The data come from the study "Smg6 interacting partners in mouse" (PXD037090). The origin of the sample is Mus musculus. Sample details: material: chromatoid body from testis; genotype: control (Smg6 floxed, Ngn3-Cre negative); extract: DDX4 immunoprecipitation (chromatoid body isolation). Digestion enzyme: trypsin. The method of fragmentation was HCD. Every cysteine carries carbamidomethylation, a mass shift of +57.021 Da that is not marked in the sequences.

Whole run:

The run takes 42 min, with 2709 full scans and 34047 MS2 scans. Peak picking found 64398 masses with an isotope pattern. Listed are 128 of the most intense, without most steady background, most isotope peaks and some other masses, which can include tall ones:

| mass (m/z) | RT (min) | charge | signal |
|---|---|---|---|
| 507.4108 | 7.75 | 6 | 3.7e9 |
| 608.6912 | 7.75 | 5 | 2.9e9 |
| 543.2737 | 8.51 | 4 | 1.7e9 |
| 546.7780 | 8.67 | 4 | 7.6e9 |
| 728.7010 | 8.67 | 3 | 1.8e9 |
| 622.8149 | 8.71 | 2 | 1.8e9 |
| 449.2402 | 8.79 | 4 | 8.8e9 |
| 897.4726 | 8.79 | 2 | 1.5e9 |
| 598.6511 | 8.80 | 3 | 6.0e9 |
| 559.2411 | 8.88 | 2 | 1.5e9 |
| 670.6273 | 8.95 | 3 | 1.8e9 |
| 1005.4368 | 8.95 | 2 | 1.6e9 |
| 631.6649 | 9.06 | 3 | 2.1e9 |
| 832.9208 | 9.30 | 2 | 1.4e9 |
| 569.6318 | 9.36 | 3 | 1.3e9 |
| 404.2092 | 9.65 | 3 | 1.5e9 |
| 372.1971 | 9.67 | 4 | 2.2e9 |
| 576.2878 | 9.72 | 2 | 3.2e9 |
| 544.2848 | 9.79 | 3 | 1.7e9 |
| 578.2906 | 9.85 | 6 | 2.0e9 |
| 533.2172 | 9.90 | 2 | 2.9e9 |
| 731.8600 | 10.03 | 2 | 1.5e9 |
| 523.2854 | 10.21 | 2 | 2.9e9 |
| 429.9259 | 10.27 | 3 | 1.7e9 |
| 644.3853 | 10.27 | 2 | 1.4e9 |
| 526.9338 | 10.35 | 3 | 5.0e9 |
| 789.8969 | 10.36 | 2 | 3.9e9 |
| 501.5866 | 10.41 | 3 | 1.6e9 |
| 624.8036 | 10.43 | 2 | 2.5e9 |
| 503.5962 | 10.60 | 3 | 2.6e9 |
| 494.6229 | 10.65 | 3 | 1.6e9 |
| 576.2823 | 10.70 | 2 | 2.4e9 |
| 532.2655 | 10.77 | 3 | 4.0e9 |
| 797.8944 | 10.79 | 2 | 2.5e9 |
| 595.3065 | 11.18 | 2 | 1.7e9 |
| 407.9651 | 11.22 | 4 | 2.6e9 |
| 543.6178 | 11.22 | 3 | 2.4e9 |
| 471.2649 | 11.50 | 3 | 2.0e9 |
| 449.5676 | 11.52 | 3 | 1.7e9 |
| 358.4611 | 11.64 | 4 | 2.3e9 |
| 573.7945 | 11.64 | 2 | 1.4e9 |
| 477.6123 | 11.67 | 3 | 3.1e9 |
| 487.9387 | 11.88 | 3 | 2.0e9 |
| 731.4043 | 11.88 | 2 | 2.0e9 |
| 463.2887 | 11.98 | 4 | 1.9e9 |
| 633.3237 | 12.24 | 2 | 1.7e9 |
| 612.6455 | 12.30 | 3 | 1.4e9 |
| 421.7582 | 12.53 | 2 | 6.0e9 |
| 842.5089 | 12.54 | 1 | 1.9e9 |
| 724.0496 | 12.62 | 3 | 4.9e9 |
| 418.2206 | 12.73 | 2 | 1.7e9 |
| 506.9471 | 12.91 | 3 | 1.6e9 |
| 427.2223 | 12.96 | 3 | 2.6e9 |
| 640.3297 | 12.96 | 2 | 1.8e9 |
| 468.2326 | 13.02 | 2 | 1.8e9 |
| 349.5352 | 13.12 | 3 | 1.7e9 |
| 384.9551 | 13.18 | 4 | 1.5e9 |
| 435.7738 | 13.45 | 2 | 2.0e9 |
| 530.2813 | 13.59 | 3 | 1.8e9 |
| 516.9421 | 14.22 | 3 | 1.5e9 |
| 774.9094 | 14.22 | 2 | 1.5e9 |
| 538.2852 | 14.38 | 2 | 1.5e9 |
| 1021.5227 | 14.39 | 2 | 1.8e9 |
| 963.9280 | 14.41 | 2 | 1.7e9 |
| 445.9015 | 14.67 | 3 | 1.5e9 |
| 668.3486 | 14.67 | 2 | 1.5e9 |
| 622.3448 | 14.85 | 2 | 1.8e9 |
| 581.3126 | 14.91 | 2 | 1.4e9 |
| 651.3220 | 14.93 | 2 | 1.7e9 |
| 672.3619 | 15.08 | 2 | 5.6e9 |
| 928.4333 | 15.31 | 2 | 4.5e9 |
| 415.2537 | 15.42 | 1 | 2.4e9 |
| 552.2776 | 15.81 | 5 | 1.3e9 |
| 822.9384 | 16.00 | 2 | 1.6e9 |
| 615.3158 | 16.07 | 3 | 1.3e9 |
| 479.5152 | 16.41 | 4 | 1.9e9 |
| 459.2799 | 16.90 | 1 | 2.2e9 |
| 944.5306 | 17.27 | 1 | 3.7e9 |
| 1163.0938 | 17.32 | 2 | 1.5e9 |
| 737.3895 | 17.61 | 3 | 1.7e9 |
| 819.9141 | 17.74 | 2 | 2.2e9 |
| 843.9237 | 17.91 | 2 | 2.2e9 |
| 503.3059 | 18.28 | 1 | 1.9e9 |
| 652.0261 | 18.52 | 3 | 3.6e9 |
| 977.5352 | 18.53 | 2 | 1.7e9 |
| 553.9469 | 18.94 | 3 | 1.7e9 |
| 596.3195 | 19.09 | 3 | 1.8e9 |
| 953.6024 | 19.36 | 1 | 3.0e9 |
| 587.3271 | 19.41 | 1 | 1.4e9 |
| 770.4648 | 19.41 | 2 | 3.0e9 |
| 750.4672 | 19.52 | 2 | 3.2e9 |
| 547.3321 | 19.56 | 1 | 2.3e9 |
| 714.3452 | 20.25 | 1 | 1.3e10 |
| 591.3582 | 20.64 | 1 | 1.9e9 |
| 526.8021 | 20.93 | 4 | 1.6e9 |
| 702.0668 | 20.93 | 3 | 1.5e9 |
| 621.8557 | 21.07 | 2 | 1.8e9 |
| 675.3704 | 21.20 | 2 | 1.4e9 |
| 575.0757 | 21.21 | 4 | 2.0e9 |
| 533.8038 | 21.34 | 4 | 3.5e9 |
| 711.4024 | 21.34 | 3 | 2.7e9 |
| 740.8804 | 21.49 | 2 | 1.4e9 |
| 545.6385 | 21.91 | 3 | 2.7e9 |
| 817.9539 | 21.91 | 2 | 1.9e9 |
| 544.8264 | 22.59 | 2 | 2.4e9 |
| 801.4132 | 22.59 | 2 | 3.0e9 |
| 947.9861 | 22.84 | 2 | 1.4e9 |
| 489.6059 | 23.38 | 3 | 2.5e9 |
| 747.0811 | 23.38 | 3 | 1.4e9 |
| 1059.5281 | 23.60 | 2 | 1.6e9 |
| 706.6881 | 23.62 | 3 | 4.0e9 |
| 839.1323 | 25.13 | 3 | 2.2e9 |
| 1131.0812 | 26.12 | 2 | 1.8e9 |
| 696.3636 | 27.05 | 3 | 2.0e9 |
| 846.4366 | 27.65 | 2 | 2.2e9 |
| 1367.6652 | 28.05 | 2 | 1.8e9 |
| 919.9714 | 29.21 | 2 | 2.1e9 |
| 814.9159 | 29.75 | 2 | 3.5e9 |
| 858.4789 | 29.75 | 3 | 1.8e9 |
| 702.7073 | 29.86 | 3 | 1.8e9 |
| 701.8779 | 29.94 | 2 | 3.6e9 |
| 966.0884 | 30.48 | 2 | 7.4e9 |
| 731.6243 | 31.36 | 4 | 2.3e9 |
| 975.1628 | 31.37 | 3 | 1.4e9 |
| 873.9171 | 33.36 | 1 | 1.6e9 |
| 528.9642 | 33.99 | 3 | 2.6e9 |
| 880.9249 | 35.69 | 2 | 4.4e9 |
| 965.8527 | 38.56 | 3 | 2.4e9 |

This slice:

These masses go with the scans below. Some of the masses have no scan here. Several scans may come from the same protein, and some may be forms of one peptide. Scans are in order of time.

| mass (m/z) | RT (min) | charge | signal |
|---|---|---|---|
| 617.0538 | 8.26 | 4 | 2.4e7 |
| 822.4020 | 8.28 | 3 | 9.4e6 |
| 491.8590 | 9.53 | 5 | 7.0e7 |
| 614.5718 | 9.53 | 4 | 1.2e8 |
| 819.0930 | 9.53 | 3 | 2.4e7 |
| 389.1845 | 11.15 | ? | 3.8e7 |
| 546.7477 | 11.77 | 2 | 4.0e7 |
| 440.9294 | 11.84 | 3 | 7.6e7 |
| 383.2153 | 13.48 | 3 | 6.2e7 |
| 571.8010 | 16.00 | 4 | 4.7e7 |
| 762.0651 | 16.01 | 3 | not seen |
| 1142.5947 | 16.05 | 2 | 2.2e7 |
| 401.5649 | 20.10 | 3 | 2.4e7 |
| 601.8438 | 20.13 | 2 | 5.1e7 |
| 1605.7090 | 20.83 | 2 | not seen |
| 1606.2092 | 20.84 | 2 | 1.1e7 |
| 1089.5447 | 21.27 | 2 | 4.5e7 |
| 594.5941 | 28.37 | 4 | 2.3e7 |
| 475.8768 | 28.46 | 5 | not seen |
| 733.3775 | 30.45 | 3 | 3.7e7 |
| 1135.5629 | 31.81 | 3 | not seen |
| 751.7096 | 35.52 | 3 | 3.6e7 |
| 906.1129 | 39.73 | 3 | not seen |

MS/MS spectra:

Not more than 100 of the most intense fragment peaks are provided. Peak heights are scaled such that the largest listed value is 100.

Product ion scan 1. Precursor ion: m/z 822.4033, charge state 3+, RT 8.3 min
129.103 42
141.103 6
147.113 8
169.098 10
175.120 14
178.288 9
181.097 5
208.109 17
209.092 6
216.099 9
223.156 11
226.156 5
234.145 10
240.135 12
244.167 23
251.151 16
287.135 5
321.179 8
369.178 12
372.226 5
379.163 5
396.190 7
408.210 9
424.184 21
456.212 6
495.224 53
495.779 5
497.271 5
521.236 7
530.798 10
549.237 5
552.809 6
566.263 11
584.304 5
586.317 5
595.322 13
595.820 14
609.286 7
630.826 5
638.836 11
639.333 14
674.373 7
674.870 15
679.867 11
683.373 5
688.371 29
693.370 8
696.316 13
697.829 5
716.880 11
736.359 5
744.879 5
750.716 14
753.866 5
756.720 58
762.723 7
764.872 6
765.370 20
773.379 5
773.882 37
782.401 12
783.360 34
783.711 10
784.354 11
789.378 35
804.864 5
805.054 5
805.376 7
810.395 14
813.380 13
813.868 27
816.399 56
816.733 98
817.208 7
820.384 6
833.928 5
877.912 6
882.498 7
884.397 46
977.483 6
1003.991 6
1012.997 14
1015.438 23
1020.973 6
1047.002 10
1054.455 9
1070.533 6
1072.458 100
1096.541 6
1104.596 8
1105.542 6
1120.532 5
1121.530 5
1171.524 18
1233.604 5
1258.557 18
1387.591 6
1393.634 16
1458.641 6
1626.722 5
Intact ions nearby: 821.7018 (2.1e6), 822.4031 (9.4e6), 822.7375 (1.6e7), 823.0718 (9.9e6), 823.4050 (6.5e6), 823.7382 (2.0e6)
Fragment annotation:
147.113 y(1)
234.145 y(2)
321.179 y(3)
408.210 y(4)
609.286 y(6)
696.316 y(7)
884.397 y(9)
1015.438 y(10)
1072.458 y(11)
1171.524 y(12)
1258.557 y(13)
1387.591 y(14)
1458.641 y(15)
1626.722 y(17)
813.868 y(17)++
877.912 y(18)++
977.483 y(20)++
1012.997 y(21)++
129.103 y(1)-H2O
1054.455 y(11)-H2O
804.864 y(17)-H2O++
1003.991 y(21)-H2O++
208.109 b(2)-H2O
209.092 b(2)-NH3
424.184 b(4)-NH3
495.224 b(5)-NH3
566.263 b(6)-NH3
693.370 b(7)-H2O
530.798 b(11)-H2O++
595.322 b(12)-H2O++
638.836 b(13)-H2O++
639.333 b(13)-NH3++
688.371 b(14)-H2O++
716.880 b(15)-H2O++
782.401 b(16)-H2O++
816.399 precursor-H2O+++
816.733 precursor-NH3+++
141.103 int. PA-CO
169.098 int. PA
216.099 int. TN
226.156 int. KP
240.135 int. PAA
287.135 int. TNA
369.178 int. PAAE
456.212 int. PAAES
595.820 b(12)-H2O++ 13C
Candidate peptides:
#1 QPTNAAKKPAAESVGMTSSNSSSSK, very strong
Source protein: Serine/threonine-protein kinase 33 (Stk33, Q924X7)

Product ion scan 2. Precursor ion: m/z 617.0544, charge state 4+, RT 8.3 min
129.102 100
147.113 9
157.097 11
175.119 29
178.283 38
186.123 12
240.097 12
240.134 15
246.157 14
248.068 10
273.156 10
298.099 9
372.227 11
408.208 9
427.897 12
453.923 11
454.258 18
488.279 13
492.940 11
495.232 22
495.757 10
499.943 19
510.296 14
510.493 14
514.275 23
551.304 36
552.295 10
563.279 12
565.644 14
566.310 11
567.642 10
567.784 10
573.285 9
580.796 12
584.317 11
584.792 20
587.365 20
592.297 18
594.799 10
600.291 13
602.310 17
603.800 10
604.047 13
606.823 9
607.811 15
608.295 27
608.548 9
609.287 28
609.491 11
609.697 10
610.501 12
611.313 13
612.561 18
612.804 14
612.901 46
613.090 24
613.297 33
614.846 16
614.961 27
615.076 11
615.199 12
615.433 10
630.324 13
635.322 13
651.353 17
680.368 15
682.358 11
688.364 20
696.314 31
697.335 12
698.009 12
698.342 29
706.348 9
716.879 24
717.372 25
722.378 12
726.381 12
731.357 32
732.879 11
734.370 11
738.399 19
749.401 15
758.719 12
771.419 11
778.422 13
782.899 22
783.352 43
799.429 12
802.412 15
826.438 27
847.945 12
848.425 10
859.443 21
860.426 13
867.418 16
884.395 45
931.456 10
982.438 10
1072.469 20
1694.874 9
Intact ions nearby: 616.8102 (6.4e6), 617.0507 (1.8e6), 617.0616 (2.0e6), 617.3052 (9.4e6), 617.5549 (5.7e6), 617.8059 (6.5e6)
Same neutral mass as scan 1, at another charge and at about the same time. Shared peaks include that scan's y(1), y(4), y(6), y(7), y(9) and y(11).
Fragment annotation:
147.113 y(1)
408.208 y(4)
495.232 y(5)
609.287 y(6)
696.314 y(7)
783.352 y(8)
884.395 y(9)
1072.469 y(11)
129.102 y(1)-H2O
688.364 b(14)-H2O++
716.879 b(15)-H2O++
717.372 b(15)-NH3++
782.899 b(16)-NH3++
612.561 precursor-H2O++++
612.804 precursor-NH3++++
Candidate peptides:
#1 QPTNAAKKPAAESVGMTSSNSSSSK, strong
Source protein: Serine/threonine-protein kinase 33 (Stk33, Q924X7)

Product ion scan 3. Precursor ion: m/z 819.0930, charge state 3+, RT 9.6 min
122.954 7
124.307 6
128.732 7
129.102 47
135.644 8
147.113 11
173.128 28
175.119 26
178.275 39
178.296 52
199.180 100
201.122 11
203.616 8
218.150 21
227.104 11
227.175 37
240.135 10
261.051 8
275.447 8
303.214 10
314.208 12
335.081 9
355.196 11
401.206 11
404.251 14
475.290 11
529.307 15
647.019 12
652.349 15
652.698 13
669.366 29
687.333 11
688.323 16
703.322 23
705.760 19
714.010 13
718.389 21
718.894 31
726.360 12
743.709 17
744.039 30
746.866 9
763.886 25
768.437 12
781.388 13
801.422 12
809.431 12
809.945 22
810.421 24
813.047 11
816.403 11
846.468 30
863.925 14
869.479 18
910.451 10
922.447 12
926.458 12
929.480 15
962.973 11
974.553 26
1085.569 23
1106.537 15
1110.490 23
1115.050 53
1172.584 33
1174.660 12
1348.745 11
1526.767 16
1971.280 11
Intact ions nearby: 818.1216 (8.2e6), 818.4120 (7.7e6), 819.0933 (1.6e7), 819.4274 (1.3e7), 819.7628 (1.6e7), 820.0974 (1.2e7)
Fragment annotation:
147.113 y(1)
218.150 y(2)
404.251 y(4)
475.290 y(5)
669.366 y(7)
768.437 y(8)
869.479 y(9)
1085.569 y(11)
1172.584 y(12)
1526.767 y(15)
763.886 y(15)++
863.925 y(17)++
1115.050 y(22)++
227.175 b(2)
314.208 b(3)
929.480 b(9)
129.102 y(1)-H2O
201.122 y(2)-NH3
652.349 y(7)-NH3
962.973 y(19)-NH3++
1106.537 y(22)-NH3++
199.180 a(2)
355.196 int. PEK
401.206 int. LSAE
Candidate peptides:
#1 LLSAESKAEPEKSSETVGHASVAK, very strong
Source protein: Serine/threonine-protein kinase 33 (Stk33, Q924X7)

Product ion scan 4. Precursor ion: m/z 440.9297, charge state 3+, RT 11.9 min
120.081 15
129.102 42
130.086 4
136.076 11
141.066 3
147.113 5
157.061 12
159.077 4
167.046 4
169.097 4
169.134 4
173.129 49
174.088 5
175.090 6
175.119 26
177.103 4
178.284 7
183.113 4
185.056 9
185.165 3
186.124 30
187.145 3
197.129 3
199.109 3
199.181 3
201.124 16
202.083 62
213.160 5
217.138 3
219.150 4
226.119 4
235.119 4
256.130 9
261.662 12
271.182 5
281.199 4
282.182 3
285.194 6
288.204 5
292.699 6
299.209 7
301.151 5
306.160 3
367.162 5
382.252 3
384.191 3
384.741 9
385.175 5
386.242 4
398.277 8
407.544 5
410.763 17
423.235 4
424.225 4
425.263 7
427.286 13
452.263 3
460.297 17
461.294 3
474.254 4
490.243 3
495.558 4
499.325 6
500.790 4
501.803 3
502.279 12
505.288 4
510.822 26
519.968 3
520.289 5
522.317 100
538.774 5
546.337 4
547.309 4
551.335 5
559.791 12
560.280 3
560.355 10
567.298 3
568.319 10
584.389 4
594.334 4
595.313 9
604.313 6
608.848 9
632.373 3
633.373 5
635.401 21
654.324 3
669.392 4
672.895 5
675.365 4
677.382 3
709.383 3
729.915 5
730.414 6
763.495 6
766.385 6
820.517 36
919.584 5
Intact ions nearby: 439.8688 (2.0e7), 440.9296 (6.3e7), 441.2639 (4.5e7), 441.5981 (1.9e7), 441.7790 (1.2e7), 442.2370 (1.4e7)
Fragment annotation:
175.119 y(1)
288.204 y(2)
425.263 y(3)
522.317 y(4)
261.662 y(4)++
635.401 y(5)
763.495 y(6)
382.252 y(6)++
820.517 y(7)
410.763 y(7)++
919.584 y(8)
460.297 y(8)++
510.822 y(9)++
560.355 y(10)++
202.083 b(2)
301.151 b(3)
505.288 y(4)-NH3
185.056 b(2)-NH3
384.191 b(4)-H2O
385.175 b(4)-NH3
174.088 a(2)
173.129 int. VT-CO
183.113 int. VT-H2O
186.124 int. GK
201.124 int. VT
235.119 int. PH
285.194 int. VGK
299.209 int. GKI
386.242 int. TVGK
398.277 int. VGKI
Candidate peptides:
#1 SNVTVGKIPHIR, very strong
Source protein: Serine/threonine-protein kinase 33 (Stk33, Q924X7)

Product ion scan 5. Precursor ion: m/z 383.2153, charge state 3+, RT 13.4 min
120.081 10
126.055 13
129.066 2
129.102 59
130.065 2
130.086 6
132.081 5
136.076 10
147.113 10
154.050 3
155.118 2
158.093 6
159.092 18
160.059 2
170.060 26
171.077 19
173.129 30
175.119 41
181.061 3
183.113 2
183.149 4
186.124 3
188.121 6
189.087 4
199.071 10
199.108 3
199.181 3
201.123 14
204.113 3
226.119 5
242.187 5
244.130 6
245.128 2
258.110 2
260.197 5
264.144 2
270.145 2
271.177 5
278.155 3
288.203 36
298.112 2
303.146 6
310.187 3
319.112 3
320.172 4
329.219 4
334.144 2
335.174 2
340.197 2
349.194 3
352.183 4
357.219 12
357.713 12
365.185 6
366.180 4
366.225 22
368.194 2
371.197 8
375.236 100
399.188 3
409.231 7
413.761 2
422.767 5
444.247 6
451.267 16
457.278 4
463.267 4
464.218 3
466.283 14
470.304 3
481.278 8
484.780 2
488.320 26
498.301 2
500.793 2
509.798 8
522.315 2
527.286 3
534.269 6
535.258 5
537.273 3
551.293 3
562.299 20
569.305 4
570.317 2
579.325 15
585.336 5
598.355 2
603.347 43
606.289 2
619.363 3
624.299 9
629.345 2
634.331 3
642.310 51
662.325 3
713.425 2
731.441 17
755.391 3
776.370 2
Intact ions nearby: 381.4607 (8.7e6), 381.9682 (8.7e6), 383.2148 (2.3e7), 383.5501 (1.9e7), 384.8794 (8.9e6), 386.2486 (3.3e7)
Fragment annotation:
175.119 y(1)
288.203 y(2)
375.236 y(3)
188.121 y(3)++
488.320 y(4)
603.347 y(5)
731.441 y(6)
366.225 y(6)++
422.767 y(7)++
466.283 y(8)++
509.798 y(9)++
158.093 y(1)-NH3
271.177 y(2)-NH3
585.336 y(5)-H2O
713.425 y(6)-H2O
357.713 y(6)-NH3++
413.761 y(7)-H2O++
457.278 y(8)-H2O++
500.793 y(9)-H2O++
199.071 b(2)-H2O
399.188 b(4)-H2O
527.286 b(5)-H2O
264.144 b(5)-H2O++
642.310 b(6)-H2O
755.391 b(7)-H2O
189.087 a(2)
173.129 int. SL-CO
183.113 int. SL-H2O
201.123 int. SL
242.187 int. LK
244.130 int. KD
329.219 int. SLK
444.247 int. SLKD
Candidate peptides:
#1 ESSLKDLSIR, very strong
Source protein: Serine/threonine-protein kinase 33 (Stk33, Q924X7)

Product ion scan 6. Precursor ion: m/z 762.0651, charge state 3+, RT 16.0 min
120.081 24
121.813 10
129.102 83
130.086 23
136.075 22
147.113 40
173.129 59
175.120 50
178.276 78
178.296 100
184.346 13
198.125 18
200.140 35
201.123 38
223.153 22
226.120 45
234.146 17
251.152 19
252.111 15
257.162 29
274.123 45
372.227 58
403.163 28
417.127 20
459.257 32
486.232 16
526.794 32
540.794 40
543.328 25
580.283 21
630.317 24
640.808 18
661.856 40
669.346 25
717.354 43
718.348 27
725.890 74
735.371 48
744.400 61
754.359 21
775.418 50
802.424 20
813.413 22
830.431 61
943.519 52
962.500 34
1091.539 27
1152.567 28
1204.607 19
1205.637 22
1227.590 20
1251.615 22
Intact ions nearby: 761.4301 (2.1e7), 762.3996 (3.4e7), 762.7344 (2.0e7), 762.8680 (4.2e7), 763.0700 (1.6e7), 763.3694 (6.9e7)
Fragment annotation:
147.113 y(1)
372.227 y(3)
459.257 y(4)
735.371 y(6)
962.500 y(8)
1091.539 y(9)
1204.607 y(10)
201.123 b(2)
580.283 b(5)
717.354 b(6)
830.431 b(7)
943.519 b(8)
540.794 b(9)++
661.856 b(11)++
725.890 b(12)++
775.418 b(13)++
129.102 y(1)-H2O
130.086 y(1)-NH3
257.162 y(2)-H2O
718.348 y(6)-NH3
813.413 b(7)-NH3
173.129 a(2)
198.125 int. PQ-CO
226.120 int. PQ
251.152 int. HI
252.111 int. NH
120.081 imm(F)
Candidate peptides:
#1 TVNHQHIIHLEQVFESPQK, very strong
Source protein: Serine/threonine-protein kinase 33 (Stk33, Q924X7)

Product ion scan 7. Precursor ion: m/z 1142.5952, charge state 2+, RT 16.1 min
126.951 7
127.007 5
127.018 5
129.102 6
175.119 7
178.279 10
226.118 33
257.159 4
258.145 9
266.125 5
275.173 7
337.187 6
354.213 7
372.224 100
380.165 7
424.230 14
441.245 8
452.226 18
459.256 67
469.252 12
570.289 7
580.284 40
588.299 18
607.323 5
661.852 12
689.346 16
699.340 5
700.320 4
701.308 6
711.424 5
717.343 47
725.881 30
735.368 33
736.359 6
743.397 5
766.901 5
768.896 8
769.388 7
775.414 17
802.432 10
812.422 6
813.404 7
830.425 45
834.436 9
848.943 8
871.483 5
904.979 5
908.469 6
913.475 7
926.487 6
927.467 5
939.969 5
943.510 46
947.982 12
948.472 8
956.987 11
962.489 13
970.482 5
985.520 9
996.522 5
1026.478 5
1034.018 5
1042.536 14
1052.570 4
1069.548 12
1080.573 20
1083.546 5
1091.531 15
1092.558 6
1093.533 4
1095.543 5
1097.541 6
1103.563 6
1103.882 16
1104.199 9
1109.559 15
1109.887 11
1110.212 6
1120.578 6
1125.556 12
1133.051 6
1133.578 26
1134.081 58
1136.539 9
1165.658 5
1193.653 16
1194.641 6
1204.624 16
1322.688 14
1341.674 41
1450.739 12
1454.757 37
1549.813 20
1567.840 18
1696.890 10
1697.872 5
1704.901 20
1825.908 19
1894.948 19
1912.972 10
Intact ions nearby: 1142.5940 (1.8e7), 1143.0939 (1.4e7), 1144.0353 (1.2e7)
The same neutral mass as scan 6, in a different charge state and at about the same time. The peaks in common include scan 6's b(12)++, b(13)++, y(3), y(4), y(6), y(8), y(9) and y(10).
Fragment annotation:
275.173 y(2)
372.224 y(3)
459.256 y(4)
588.299 y(5)
735.368 y(6)
834.436 y(7)
962.489 y(8)
1091.531 y(9)
1204.624 y(10)
1341.674 y(11)
1454.757 y(12)
1567.840 y(13)
1704.901 y(14)
985.520 y(16)++
1042.536 y(17)++
452.226 b(4)
580.284 b(5)
717.343 b(6)
830.425 b(7)
943.510 b(8)
1080.573 b(9)
1193.653 b(10)
1322.688 b(11)
661.852 b(11)++
1450.739 b(12)
725.881 b(12)++
1549.813 b(13)
775.414 b(13)++
1696.890 b(14)
848.943 b(14)++
1825.908 b(15)
913.475 b(15)++
1912.972 b(16)
956.987 b(16)++
1069.548 b(18)++
129.102 y(1)-H2O
257.159 y(2)-H2O
258.145 y(2)-NH3
354.213 y(3)-H2O
441.245 y(4)-H2O
570.289 y(5)-H2O
908.469 y(15)-NH3++
1034.018 y(17)-NH3++
1083.546 y(18)-NH3++
699.340 b(6)-H2O
700.320 b(6)-NH3
812.422 b(7)-H2O
813.404 b(7)-NH3
926.487 b(8)-NH3
766.901 b(13)-NH3++
1894.948 b(16)-H2O
947.982 b(16)-H2O++
948.472 b(16)-NH3++
996.522 b(17)-H2O++
424.230 a(4)
689.346 a(6)
802.432 a(7)
1052.570 a(9)
1165.658 a(10)
1133.578 precursor-H2O++
1134.081 precursor-NH3++
226.118 int. PQ
266.125 int. HQ
380.165 int. NHQ
Candidate peptides:
#1 TVNHQHIIHLEQVFESPQK, very strong
Source protein: Serine/threonine-protein kinase 33 (Stk33, Q924X7)

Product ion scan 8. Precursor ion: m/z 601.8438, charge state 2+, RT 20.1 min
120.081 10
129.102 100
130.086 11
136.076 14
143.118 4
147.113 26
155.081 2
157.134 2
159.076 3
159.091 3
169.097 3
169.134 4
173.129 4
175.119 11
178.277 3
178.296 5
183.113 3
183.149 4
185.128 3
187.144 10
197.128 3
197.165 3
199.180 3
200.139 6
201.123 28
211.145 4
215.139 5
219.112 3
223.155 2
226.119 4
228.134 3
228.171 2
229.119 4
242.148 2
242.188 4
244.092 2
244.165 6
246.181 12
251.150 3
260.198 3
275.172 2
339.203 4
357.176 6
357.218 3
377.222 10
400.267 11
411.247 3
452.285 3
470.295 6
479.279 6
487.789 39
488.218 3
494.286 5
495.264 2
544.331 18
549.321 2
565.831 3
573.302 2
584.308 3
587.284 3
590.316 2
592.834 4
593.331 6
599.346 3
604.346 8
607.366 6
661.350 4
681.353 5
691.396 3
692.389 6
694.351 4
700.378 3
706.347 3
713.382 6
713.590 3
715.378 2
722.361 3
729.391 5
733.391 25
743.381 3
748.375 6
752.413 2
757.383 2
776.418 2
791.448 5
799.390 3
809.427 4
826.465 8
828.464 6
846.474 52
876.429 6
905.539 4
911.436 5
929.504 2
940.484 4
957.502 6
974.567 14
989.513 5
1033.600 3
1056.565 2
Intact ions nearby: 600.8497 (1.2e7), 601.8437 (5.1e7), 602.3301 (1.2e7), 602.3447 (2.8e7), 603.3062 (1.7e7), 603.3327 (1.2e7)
Fragment annotation:
147.113 y(1)
246.181 y(2)
377.222 y(3)
604.346 y(5)
733.391 y(6)
846.474 y(7)
974.567 y(8)
487.789 y(8)++
544.331 y(9)++
229.119 b(2)
357.218 b(3)
470.295 b(4)
599.346 b(5)
713.382 b(6)
826.465 b(7)
957.502 b(8)
1056.565 b(9)
129.102 y(1)-H2O
130.086 y(1)-NH3
228.171 y(2)-H2O
715.378 y(6)-H2O
828.464 y(7)-H2O
479.279 y(8)-NH3++
339.203 b(3)-H2O
452.285 b(4)-H2O
940.484 b(8)-NH3
201.123 a(2)
592.834 precursor-H2O++
593.331 precursor-NH3++
200.139 int. NI-CO
228.134 int. NI
242.188 int. LK
244.092 int. EN
357.176 int. LEN
488.218 int. ENIM
Candidate peptides:
#1 DLKLENIMVK, very strong
Source protein: Serine/threonine-protein kinase 33 (Stk33, Q924X7)

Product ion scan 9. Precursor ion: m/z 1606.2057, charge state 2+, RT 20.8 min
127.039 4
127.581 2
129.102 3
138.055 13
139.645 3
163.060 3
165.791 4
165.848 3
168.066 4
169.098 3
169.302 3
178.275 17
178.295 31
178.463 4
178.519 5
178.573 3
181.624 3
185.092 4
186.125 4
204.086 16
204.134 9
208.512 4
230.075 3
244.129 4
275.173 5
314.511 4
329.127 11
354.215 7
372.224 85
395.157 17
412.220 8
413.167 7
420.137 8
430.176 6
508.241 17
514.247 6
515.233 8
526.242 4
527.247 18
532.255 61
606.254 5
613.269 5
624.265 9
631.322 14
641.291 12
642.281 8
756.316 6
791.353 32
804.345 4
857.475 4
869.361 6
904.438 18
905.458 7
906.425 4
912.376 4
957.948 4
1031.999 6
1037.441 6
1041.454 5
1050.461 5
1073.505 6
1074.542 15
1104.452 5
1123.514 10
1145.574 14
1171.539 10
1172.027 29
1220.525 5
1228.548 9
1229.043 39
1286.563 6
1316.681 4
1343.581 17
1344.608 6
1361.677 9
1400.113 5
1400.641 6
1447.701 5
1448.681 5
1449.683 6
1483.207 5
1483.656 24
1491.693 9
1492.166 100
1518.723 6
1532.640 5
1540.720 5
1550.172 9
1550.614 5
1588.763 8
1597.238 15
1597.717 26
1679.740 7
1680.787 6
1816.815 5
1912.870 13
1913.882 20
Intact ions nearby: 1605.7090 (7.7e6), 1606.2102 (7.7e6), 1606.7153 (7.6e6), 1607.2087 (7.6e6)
Fragment annotation:
204.134 y(2)
275.173 y(3)
372.224 y(4)
532.255 y(5)
631.322 y(6)
791.353 y(7)
904.438 y(8)
1074.542 y(10)
1145.574 y(11)
1447.701 y(14)
1912.870 y(18)
1171.539 y(22)++
1228.548 y(23)++
230.075 b(2)
527.247 b(5)
641.291 b(6)
756.316 b(7)
129.102 y(1)-H2O
186.125 y(2)-H2O
354.215 y(4)-H2O
515.233 y(5)-NH3
624.265 b(6)-NH3
329.127 int. ACP
412.220 int. PSLN
420.137 int. CVC
430.176 int. PTAC
1913.882 y(18) 13C
Candidate peptides:
#1 (+43.01)-ADPSLNDNPTACPHCASSQAGLLCVCPAGK, strong
Source protein: Serine/threonine-protein kinase 33 (Stk33, Q924X7)

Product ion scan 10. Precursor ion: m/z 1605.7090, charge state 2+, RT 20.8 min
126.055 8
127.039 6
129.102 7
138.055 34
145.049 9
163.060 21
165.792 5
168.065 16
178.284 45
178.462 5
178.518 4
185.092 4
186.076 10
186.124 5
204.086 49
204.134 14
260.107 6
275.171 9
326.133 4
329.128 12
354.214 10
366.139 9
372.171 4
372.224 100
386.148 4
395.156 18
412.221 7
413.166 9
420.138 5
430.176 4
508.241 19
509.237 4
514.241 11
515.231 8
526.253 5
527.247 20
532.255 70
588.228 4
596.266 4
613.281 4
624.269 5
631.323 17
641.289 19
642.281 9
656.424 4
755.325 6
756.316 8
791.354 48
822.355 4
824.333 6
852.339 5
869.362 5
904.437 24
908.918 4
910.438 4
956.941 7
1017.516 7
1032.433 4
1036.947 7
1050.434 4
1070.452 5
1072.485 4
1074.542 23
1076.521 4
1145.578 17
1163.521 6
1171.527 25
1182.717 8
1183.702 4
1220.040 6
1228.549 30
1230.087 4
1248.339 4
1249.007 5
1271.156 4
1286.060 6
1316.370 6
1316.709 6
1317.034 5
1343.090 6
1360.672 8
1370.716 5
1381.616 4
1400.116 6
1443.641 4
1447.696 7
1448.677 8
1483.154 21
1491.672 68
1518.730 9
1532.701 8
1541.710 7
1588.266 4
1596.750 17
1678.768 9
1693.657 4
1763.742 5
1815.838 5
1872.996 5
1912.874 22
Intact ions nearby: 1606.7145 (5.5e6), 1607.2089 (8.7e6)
Compared with scan 9, the neutral mass is about 0.99 Da lighter. The peaks in common include that scan's y(7), y(8), y(10), y(11), y(14), y(18), y(22)++ and y(23)++. Shifted by that mass: that scan's b(5) to 526.253, b(7) to 755.325.
Fragment annotation:
204.134 y(2)
275.171 y(3)
372.224 y(4)
532.255 y(5)
631.323 y(6)
791.354 y(7)
904.437 y(8)
1017.516 y(9)
1074.542 y(10)
1145.578 y(11)
1360.672 y(13)
1447.696 y(14)
1518.730 y(15)
1678.768 y(16)
1815.838 y(17)
1912.874 y(18)
956.941 y(18)++
1072.485 y(20)++
1171.527 y(22)++
1228.549 y(23)++
1286.060 y(24)++
1343.090 y(25)++
1491.672 y(28)++
326.133 b(3)
413.166 b(4)
526.253 b(5)
755.325 b(7)
869.362 b(8)
129.102 y(1)-H2O
186.124 y(2)-H2O
354.214 y(4)-H2O
515.231 y(5)-NH3
1220.040 y(23)-NH3++
1483.154 y(28)-NH3++
395.156 b(4)-H2O
508.241 b(5)-H2O
852.339 b(8)-NH3
1050.434 b(10)-NH3
185.092 int. PS
260.107 int. CV
329.128 int. ACP
386.148 int. CPAG
412.221 int. PSLN
420.138 int. CVC
430.176 int. PTAC
527.247 int. PSLND
641.289 int. PSLNDN
Candidate peptides:
#1 (+42.01)-ADPSLNDNPTACPHCASSQAGLLCVCPAGK, very strong
Source protein: Serine/threonine-protein kinase 33 (Stk33, Q924X7)

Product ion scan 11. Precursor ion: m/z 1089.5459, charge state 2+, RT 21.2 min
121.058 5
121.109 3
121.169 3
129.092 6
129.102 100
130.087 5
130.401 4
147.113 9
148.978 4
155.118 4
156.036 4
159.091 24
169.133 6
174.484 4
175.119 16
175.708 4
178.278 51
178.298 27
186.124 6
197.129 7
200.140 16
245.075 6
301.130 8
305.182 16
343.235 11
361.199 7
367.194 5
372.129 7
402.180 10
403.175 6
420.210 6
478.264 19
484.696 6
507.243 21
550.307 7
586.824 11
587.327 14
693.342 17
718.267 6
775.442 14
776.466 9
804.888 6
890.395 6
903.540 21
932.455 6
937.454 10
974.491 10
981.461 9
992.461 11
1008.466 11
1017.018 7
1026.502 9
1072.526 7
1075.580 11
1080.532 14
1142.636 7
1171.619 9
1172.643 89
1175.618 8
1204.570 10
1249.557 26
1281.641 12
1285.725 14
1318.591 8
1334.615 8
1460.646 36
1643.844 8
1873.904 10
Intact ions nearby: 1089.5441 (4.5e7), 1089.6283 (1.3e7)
Fragment annotation:
147.113 y(1)
305.182 y(3)
420.210 y(4)
507.243 y(5)
693.342 y(7)
1008.466 y(9)
1204.570 y(11)
932.455 y(16)++
186.124 b(2)
974.491 b(8)
1873.904 b(16)
937.454 b(16)++
129.102 y(1)-H2O
130.087 y(1)-NH3
200.140 y(2)-H2O
403.175 y(4)-NH3
1080.532 precursor-H2O++
159.091 imm(W)
Candidate peptides:
#1 KGELRFENPVWESVSDSAK, very strong
Source protein: Serine/threonine-protein kinase 33 (Stk33, Q924X7)

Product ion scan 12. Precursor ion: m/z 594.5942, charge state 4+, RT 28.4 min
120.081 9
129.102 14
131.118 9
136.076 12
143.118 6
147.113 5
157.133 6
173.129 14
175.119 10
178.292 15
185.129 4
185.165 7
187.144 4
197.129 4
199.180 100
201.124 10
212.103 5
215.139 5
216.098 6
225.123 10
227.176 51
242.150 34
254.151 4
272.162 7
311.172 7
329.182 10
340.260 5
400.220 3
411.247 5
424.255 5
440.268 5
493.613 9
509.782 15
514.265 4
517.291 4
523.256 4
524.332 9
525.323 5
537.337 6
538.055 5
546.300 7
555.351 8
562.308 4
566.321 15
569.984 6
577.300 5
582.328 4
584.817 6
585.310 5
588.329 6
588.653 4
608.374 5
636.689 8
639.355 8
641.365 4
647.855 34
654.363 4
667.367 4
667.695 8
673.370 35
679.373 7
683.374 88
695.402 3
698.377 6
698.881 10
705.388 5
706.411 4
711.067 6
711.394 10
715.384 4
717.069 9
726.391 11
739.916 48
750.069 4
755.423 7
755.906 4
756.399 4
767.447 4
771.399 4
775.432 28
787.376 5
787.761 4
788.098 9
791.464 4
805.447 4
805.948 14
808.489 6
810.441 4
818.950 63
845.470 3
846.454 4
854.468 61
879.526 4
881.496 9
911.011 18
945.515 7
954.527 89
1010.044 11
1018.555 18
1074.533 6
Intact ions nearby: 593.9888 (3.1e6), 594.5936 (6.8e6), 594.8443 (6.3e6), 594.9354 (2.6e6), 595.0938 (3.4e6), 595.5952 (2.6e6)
Fragment annotation:
175.119 y(1)
411.247 y(3)
524.332 y(4)
639.355 y(5)
767.447 y(6)
881.496 y(7)
1018.555 y(8)
509.782 y(8)++
566.321 y(9)++
647.855 y(10)++
683.374 y(11)++
739.916 y(12)++
493.613 y(12)+++
775.432 y(13)++
517.291 y(13)+++
818.950 y(14)++
546.300 y(14)+++
854.468 y(15)++
569.984 y(15)+++
911.011 y(16)++
954.527 y(17)++
636.689 y(17)+++
679.373 y(18)+++
717.069 y(19)+++
538.055 y(19)++++
227.176 b(2)
340.260 b(3)
555.351 b(5)
810.441 y(14)-NH3++
845.470 y(15)-H2O++
945.515 y(17)-H2O++
1010.044 y(18)-NH3++
537.337 b(5)-H2O
808.489 b(8)-H2O
879.526 b(9)-H2O
199.180 a(2)
157.133 int. LA-CO
173.129 int. SL-CO
185.129 int. LA
201.124 int. SL
216.098 int. QS
242.150 int. IQ
254.151 int. SLA-H2O
272.162 int. SLA
311.172 int. IQS-H2O
329.182 int. IQS
400.220 int. QSLA
136.076 imm(Y)
Candidate peptides:
#1 LIIQSLASAIAYLHNKDIVHR, very strong
Source protein: Serine/threonine-protein kinase 33 (Stk33, Q924X7)

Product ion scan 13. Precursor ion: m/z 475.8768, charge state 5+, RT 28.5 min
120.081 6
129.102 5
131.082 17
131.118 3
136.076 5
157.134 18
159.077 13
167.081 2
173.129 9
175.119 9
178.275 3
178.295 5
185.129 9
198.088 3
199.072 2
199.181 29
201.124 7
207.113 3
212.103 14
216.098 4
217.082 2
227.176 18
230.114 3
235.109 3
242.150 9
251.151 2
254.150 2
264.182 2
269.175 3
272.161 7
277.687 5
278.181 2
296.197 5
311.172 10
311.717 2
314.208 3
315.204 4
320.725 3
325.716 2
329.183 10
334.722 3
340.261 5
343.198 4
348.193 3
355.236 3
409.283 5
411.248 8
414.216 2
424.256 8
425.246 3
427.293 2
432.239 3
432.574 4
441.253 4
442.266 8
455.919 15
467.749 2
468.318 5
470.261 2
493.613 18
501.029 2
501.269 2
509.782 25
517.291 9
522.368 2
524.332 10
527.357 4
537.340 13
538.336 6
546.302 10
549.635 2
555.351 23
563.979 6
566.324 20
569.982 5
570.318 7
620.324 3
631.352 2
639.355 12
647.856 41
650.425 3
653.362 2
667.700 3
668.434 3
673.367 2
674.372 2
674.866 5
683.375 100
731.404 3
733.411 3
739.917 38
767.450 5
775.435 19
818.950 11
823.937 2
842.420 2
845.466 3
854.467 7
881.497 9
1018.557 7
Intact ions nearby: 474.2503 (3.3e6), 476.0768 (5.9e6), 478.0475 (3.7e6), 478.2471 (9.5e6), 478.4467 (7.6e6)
Same neutral mass as scan 12, at another charge and at about the same time. Shared peaks include that scan's y(12)++, y(12)+++, y(13)++, y(13)+++, y(14)++, y(14)+++, y(15)++ and y(15)+++.
Fragment annotation:
175.119 y(1)
411.248 y(3)
524.332 y(4)
639.355 y(5)
767.450 y(6)
881.497 y(7)
441.253 y(7)++
1018.557 y(8)
509.782 y(8)++
566.324 y(9)++
647.856 y(10)++
432.239 y(10)+++
683.375 y(11)++
455.919 y(11)+++
739.917 y(12)++
493.613 y(12)+++
775.435 y(13)++
517.291 y(13)+++
818.950 y(14)++
546.302 y(14)+++
854.467 y(15)++
569.982 y(15)+++
227.176 b(2)
340.261 b(3)
468.318 b(4)
555.351 b(5)
668.434 b(6)
501.269 y(8)-NH3++
674.372 y(11)-H2O++
674.866 y(11)-NH3++
731.404 y(12)-NH3++
845.466 y(15)-H2O++
537.340 b(5)-H2O
650.425 b(6)-H2O
199.181 a(2)
527.357 a(5)
131.082 int. AS-CO
157.134 int. LA-CO
159.077 int. AS
173.129 int. SL-CO
185.129 int. LA
198.088 int. QS-H2O
201.124 int. SL
207.113 int. AY-CO
212.103 int. ASA-H2O
216.098 int. QS
230.114 int. ASA
235.109 int. AY
242.150 int. IQ
251.151 int. LH
254.150 int. SLA-H2O
272.161 int. SLA
311.172 int. IQS-H2O
329.183 int. IQS
343.198 int. LASA
348.193 int. IAY
355.236 int. IIQ
414.216 int. YLH
442.266 int. IIQS
136.076 imm(Y)
432.574 y(10)+++ 13C
570.318 y(15)+++ 13C
Candidate peptides:
#1 LIIQSLASAIAYLHNKDIVHR, very strong
Source protein: Serine/threonine-protein kinase 33 (Stk33, Q924X7)

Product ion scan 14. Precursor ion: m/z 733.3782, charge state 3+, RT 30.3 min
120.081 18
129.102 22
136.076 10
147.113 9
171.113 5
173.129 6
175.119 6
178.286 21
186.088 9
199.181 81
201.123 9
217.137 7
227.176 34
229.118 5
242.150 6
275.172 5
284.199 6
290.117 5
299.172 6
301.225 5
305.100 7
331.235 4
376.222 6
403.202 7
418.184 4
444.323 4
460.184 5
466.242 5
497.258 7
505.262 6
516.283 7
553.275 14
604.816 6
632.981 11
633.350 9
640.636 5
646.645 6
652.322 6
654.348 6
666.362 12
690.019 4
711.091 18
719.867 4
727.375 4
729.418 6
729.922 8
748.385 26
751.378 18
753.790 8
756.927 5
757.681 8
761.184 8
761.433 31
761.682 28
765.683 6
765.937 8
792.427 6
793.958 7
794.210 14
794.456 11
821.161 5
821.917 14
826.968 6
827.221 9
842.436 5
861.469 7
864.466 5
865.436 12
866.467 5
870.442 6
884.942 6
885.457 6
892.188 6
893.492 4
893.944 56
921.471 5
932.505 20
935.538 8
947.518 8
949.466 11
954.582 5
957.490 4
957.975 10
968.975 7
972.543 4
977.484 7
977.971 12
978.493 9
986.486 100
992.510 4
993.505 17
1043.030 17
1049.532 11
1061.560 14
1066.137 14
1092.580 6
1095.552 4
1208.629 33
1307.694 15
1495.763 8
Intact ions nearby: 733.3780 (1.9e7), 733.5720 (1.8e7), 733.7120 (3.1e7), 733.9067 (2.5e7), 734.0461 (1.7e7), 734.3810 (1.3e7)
Fragment annotation:
147.113 y(1)
275.172 y(3)
376.222 y(4)
505.262 y(5)
633.350 y(6)
748.385 y(7)
861.469 y(8)
932.505 y(9)
1061.560 y(10)
1208.629 y(11)
604.816 y(11)++
1307.694 y(12)
654.348 y(12)++
719.867 y(13)++
1495.763 y(14)
821.917 y(15)++
865.436 y(16)++
893.944 y(17)++
957.975 y(18)++
986.486 y(19)++
1043.030 y(20)++
227.176 b(2)
284.199 b(3)
129.102 y(1)-H2O
201.123 y(2)-NH3
884.942 y(17)-H2O++
949.466 y(18)-NH3++
977.484 y(19)-H2O++
977.971 y(19)-NH3++
199.181 a(2)
727.375 precursor-H2O+++
171.113 int. LG
186.088 int. GQ
229.118 int. ID
299.172 int. LGQ
120.081 imm(F)
Candidate peptides:
#1 ILGQGSFGMVFEAIDKETGAK, very strong
Source protein: Serine/threonine-protein kinase 33 (Stk33, Q924X7)
Likely co-fragmented peptide: ELRDWGLSFDSNLLSFSGR, charge 3, m/z 733.70; its peaks: y(1) 175.119, y(4) 466.242, y(5) 553.275, y(6) 666.362, y(8) 893.492, b(8) 957.490, y(10) 1095.552

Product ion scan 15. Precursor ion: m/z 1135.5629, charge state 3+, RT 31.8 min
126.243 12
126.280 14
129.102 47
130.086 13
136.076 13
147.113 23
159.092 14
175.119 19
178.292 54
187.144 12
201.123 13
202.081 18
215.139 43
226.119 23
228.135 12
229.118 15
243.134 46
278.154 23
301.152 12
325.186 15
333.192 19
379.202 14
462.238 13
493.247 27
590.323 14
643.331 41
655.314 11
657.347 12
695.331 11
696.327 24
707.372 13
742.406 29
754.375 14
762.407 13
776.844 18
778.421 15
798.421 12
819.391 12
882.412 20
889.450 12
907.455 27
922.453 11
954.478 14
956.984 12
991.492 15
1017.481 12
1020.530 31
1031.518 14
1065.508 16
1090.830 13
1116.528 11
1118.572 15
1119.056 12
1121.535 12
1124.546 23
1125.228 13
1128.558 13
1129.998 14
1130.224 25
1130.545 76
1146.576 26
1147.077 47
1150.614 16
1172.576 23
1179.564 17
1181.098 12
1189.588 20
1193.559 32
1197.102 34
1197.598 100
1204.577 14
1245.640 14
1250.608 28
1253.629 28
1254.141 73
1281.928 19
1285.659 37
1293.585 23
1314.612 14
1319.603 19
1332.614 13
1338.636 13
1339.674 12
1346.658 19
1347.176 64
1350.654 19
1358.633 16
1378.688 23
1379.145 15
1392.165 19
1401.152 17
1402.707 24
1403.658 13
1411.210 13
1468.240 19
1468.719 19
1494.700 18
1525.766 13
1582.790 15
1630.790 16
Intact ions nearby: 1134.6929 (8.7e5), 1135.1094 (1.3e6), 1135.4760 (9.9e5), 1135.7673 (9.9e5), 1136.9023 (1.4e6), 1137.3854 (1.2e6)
Fragment annotation:
147.113 y(1)
333.192 y(2)
462.238 y(3)
590.323 y(4)
1146.576 y(20)++
1197.102 y(21)++
1253.629 y(22)++
243.134 b(2)
129.102 y(1)-H2O
130.086 y(1)-NH3
695.331 b(6)-H2O
696.327 b(6)-NH3
1147.077 b(21)-H2O++
215.139 a(2)
159.092 imm(W)
1254.141 y(22)++ 13C
Candidate peptides:
#1 ELLDNQWLTGNTLSSARPTNVLEMMKEWK, strong
Source protein: Serine/threonine-protein kinase 33 (Stk33, Q924X7)

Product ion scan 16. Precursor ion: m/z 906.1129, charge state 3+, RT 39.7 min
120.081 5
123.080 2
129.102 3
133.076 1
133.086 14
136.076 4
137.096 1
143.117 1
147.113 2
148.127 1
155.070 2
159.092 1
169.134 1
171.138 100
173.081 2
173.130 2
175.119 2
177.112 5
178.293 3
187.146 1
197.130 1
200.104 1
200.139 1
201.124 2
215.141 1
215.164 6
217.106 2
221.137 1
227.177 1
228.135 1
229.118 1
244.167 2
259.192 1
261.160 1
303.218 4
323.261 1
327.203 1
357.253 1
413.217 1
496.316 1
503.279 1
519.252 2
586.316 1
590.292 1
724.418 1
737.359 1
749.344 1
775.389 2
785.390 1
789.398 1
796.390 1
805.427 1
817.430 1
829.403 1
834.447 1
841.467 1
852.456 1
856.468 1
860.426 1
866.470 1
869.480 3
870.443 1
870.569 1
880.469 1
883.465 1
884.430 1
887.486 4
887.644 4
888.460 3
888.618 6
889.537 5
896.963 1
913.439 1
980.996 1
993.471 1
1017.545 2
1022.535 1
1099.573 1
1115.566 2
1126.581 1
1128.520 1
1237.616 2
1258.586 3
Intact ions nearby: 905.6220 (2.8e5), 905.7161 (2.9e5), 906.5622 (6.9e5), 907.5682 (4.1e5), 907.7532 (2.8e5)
Fragment annotation:
175.119 y(1)
519.252 y(4)
590.292 y(5)
737.359 y(6)
884.430 y(7)
1258.586 y(11)
496.316 b(5)
724.418 b(7)
120.081 imm(F)
Candidate peptides:
#1 SPVLVVEMSQTSSIGSTEFFASQER, strong
Source protein: Serine/threonine-protein kinase 33 (Stk33, Q924X7)

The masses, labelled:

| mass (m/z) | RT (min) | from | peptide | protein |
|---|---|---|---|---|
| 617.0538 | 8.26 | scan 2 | QPTNAAKKPAAESVGMTSSNSSSSK | Stk33 |
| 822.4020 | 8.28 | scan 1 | QPTNAAKKPAAESVGMTSSNSSSSK | Stk33 |
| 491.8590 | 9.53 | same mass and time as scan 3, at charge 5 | LLSAESKAEPEKSSETVGHASVAK | Stk33 |
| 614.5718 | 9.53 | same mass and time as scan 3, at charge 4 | LLSAESKAEPEKSSETVGHASVAK | Stk33 |
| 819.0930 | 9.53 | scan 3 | LLSAESKAEPEKSSETVGHASVAK | Stk33 |
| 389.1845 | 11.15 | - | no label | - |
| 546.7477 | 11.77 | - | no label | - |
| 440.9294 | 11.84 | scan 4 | SNVTVGKIPHIR | Stk33 |
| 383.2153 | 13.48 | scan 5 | ESSLKDLSIR | Stk33 |
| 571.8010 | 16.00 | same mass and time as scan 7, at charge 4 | TVNHQHIIHLEQVFESPQK | Stk33 |
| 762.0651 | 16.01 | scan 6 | TVNHQHIIHLEQVFESPQK | Stk33 |
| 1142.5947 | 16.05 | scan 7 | TVNHQHIIHLEQVFESPQK | Stk33 |
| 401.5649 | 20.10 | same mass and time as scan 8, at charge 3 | DLKLENIMVK | Stk33 |
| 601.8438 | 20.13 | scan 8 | DLKLENIMVK | Stk33 |
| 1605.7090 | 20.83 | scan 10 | (+42.01)-ADPSLNDNPTACPHCASSQAGLLCVCPAGK | Stk33 |
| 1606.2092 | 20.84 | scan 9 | (+43.01)-ADPSLNDNPTACPHCASSQAGLLCVCPAGK | Stk33 |
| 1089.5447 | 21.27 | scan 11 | KGELRFENPVWESVSDSAK | Stk33 |
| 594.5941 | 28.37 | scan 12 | LIIQSLASAIAYLHNKDIVHR | Stk33 |
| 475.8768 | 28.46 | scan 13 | LIIQSLASAIAYLHNKDIVHR | Stk33 |
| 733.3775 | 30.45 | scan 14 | ILGQGSFGMVFEAIDKETGAK | Stk33 |
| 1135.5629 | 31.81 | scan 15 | ELLDNQWLTGNTLSSARPTNVLEMMKEWK | Stk33 |
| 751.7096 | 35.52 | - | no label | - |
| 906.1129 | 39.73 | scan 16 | SPVLVVEMSQTSSIGSTEFFASQER | Stk33 |

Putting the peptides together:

- Scans 1, 2, 3, 4, 5, 6, 7, 8, 9, 10, 11, 12, 13, 14, 15 and 16: 12 peptides of Serine/threonine-protein kinase 33 (Stk33, Q924X7). These scans cover residues 2-56, 65-74, 89-100, 116-136, 164-182, 212-242, 333-351, 370-398 and 428-476 of its 491 residues.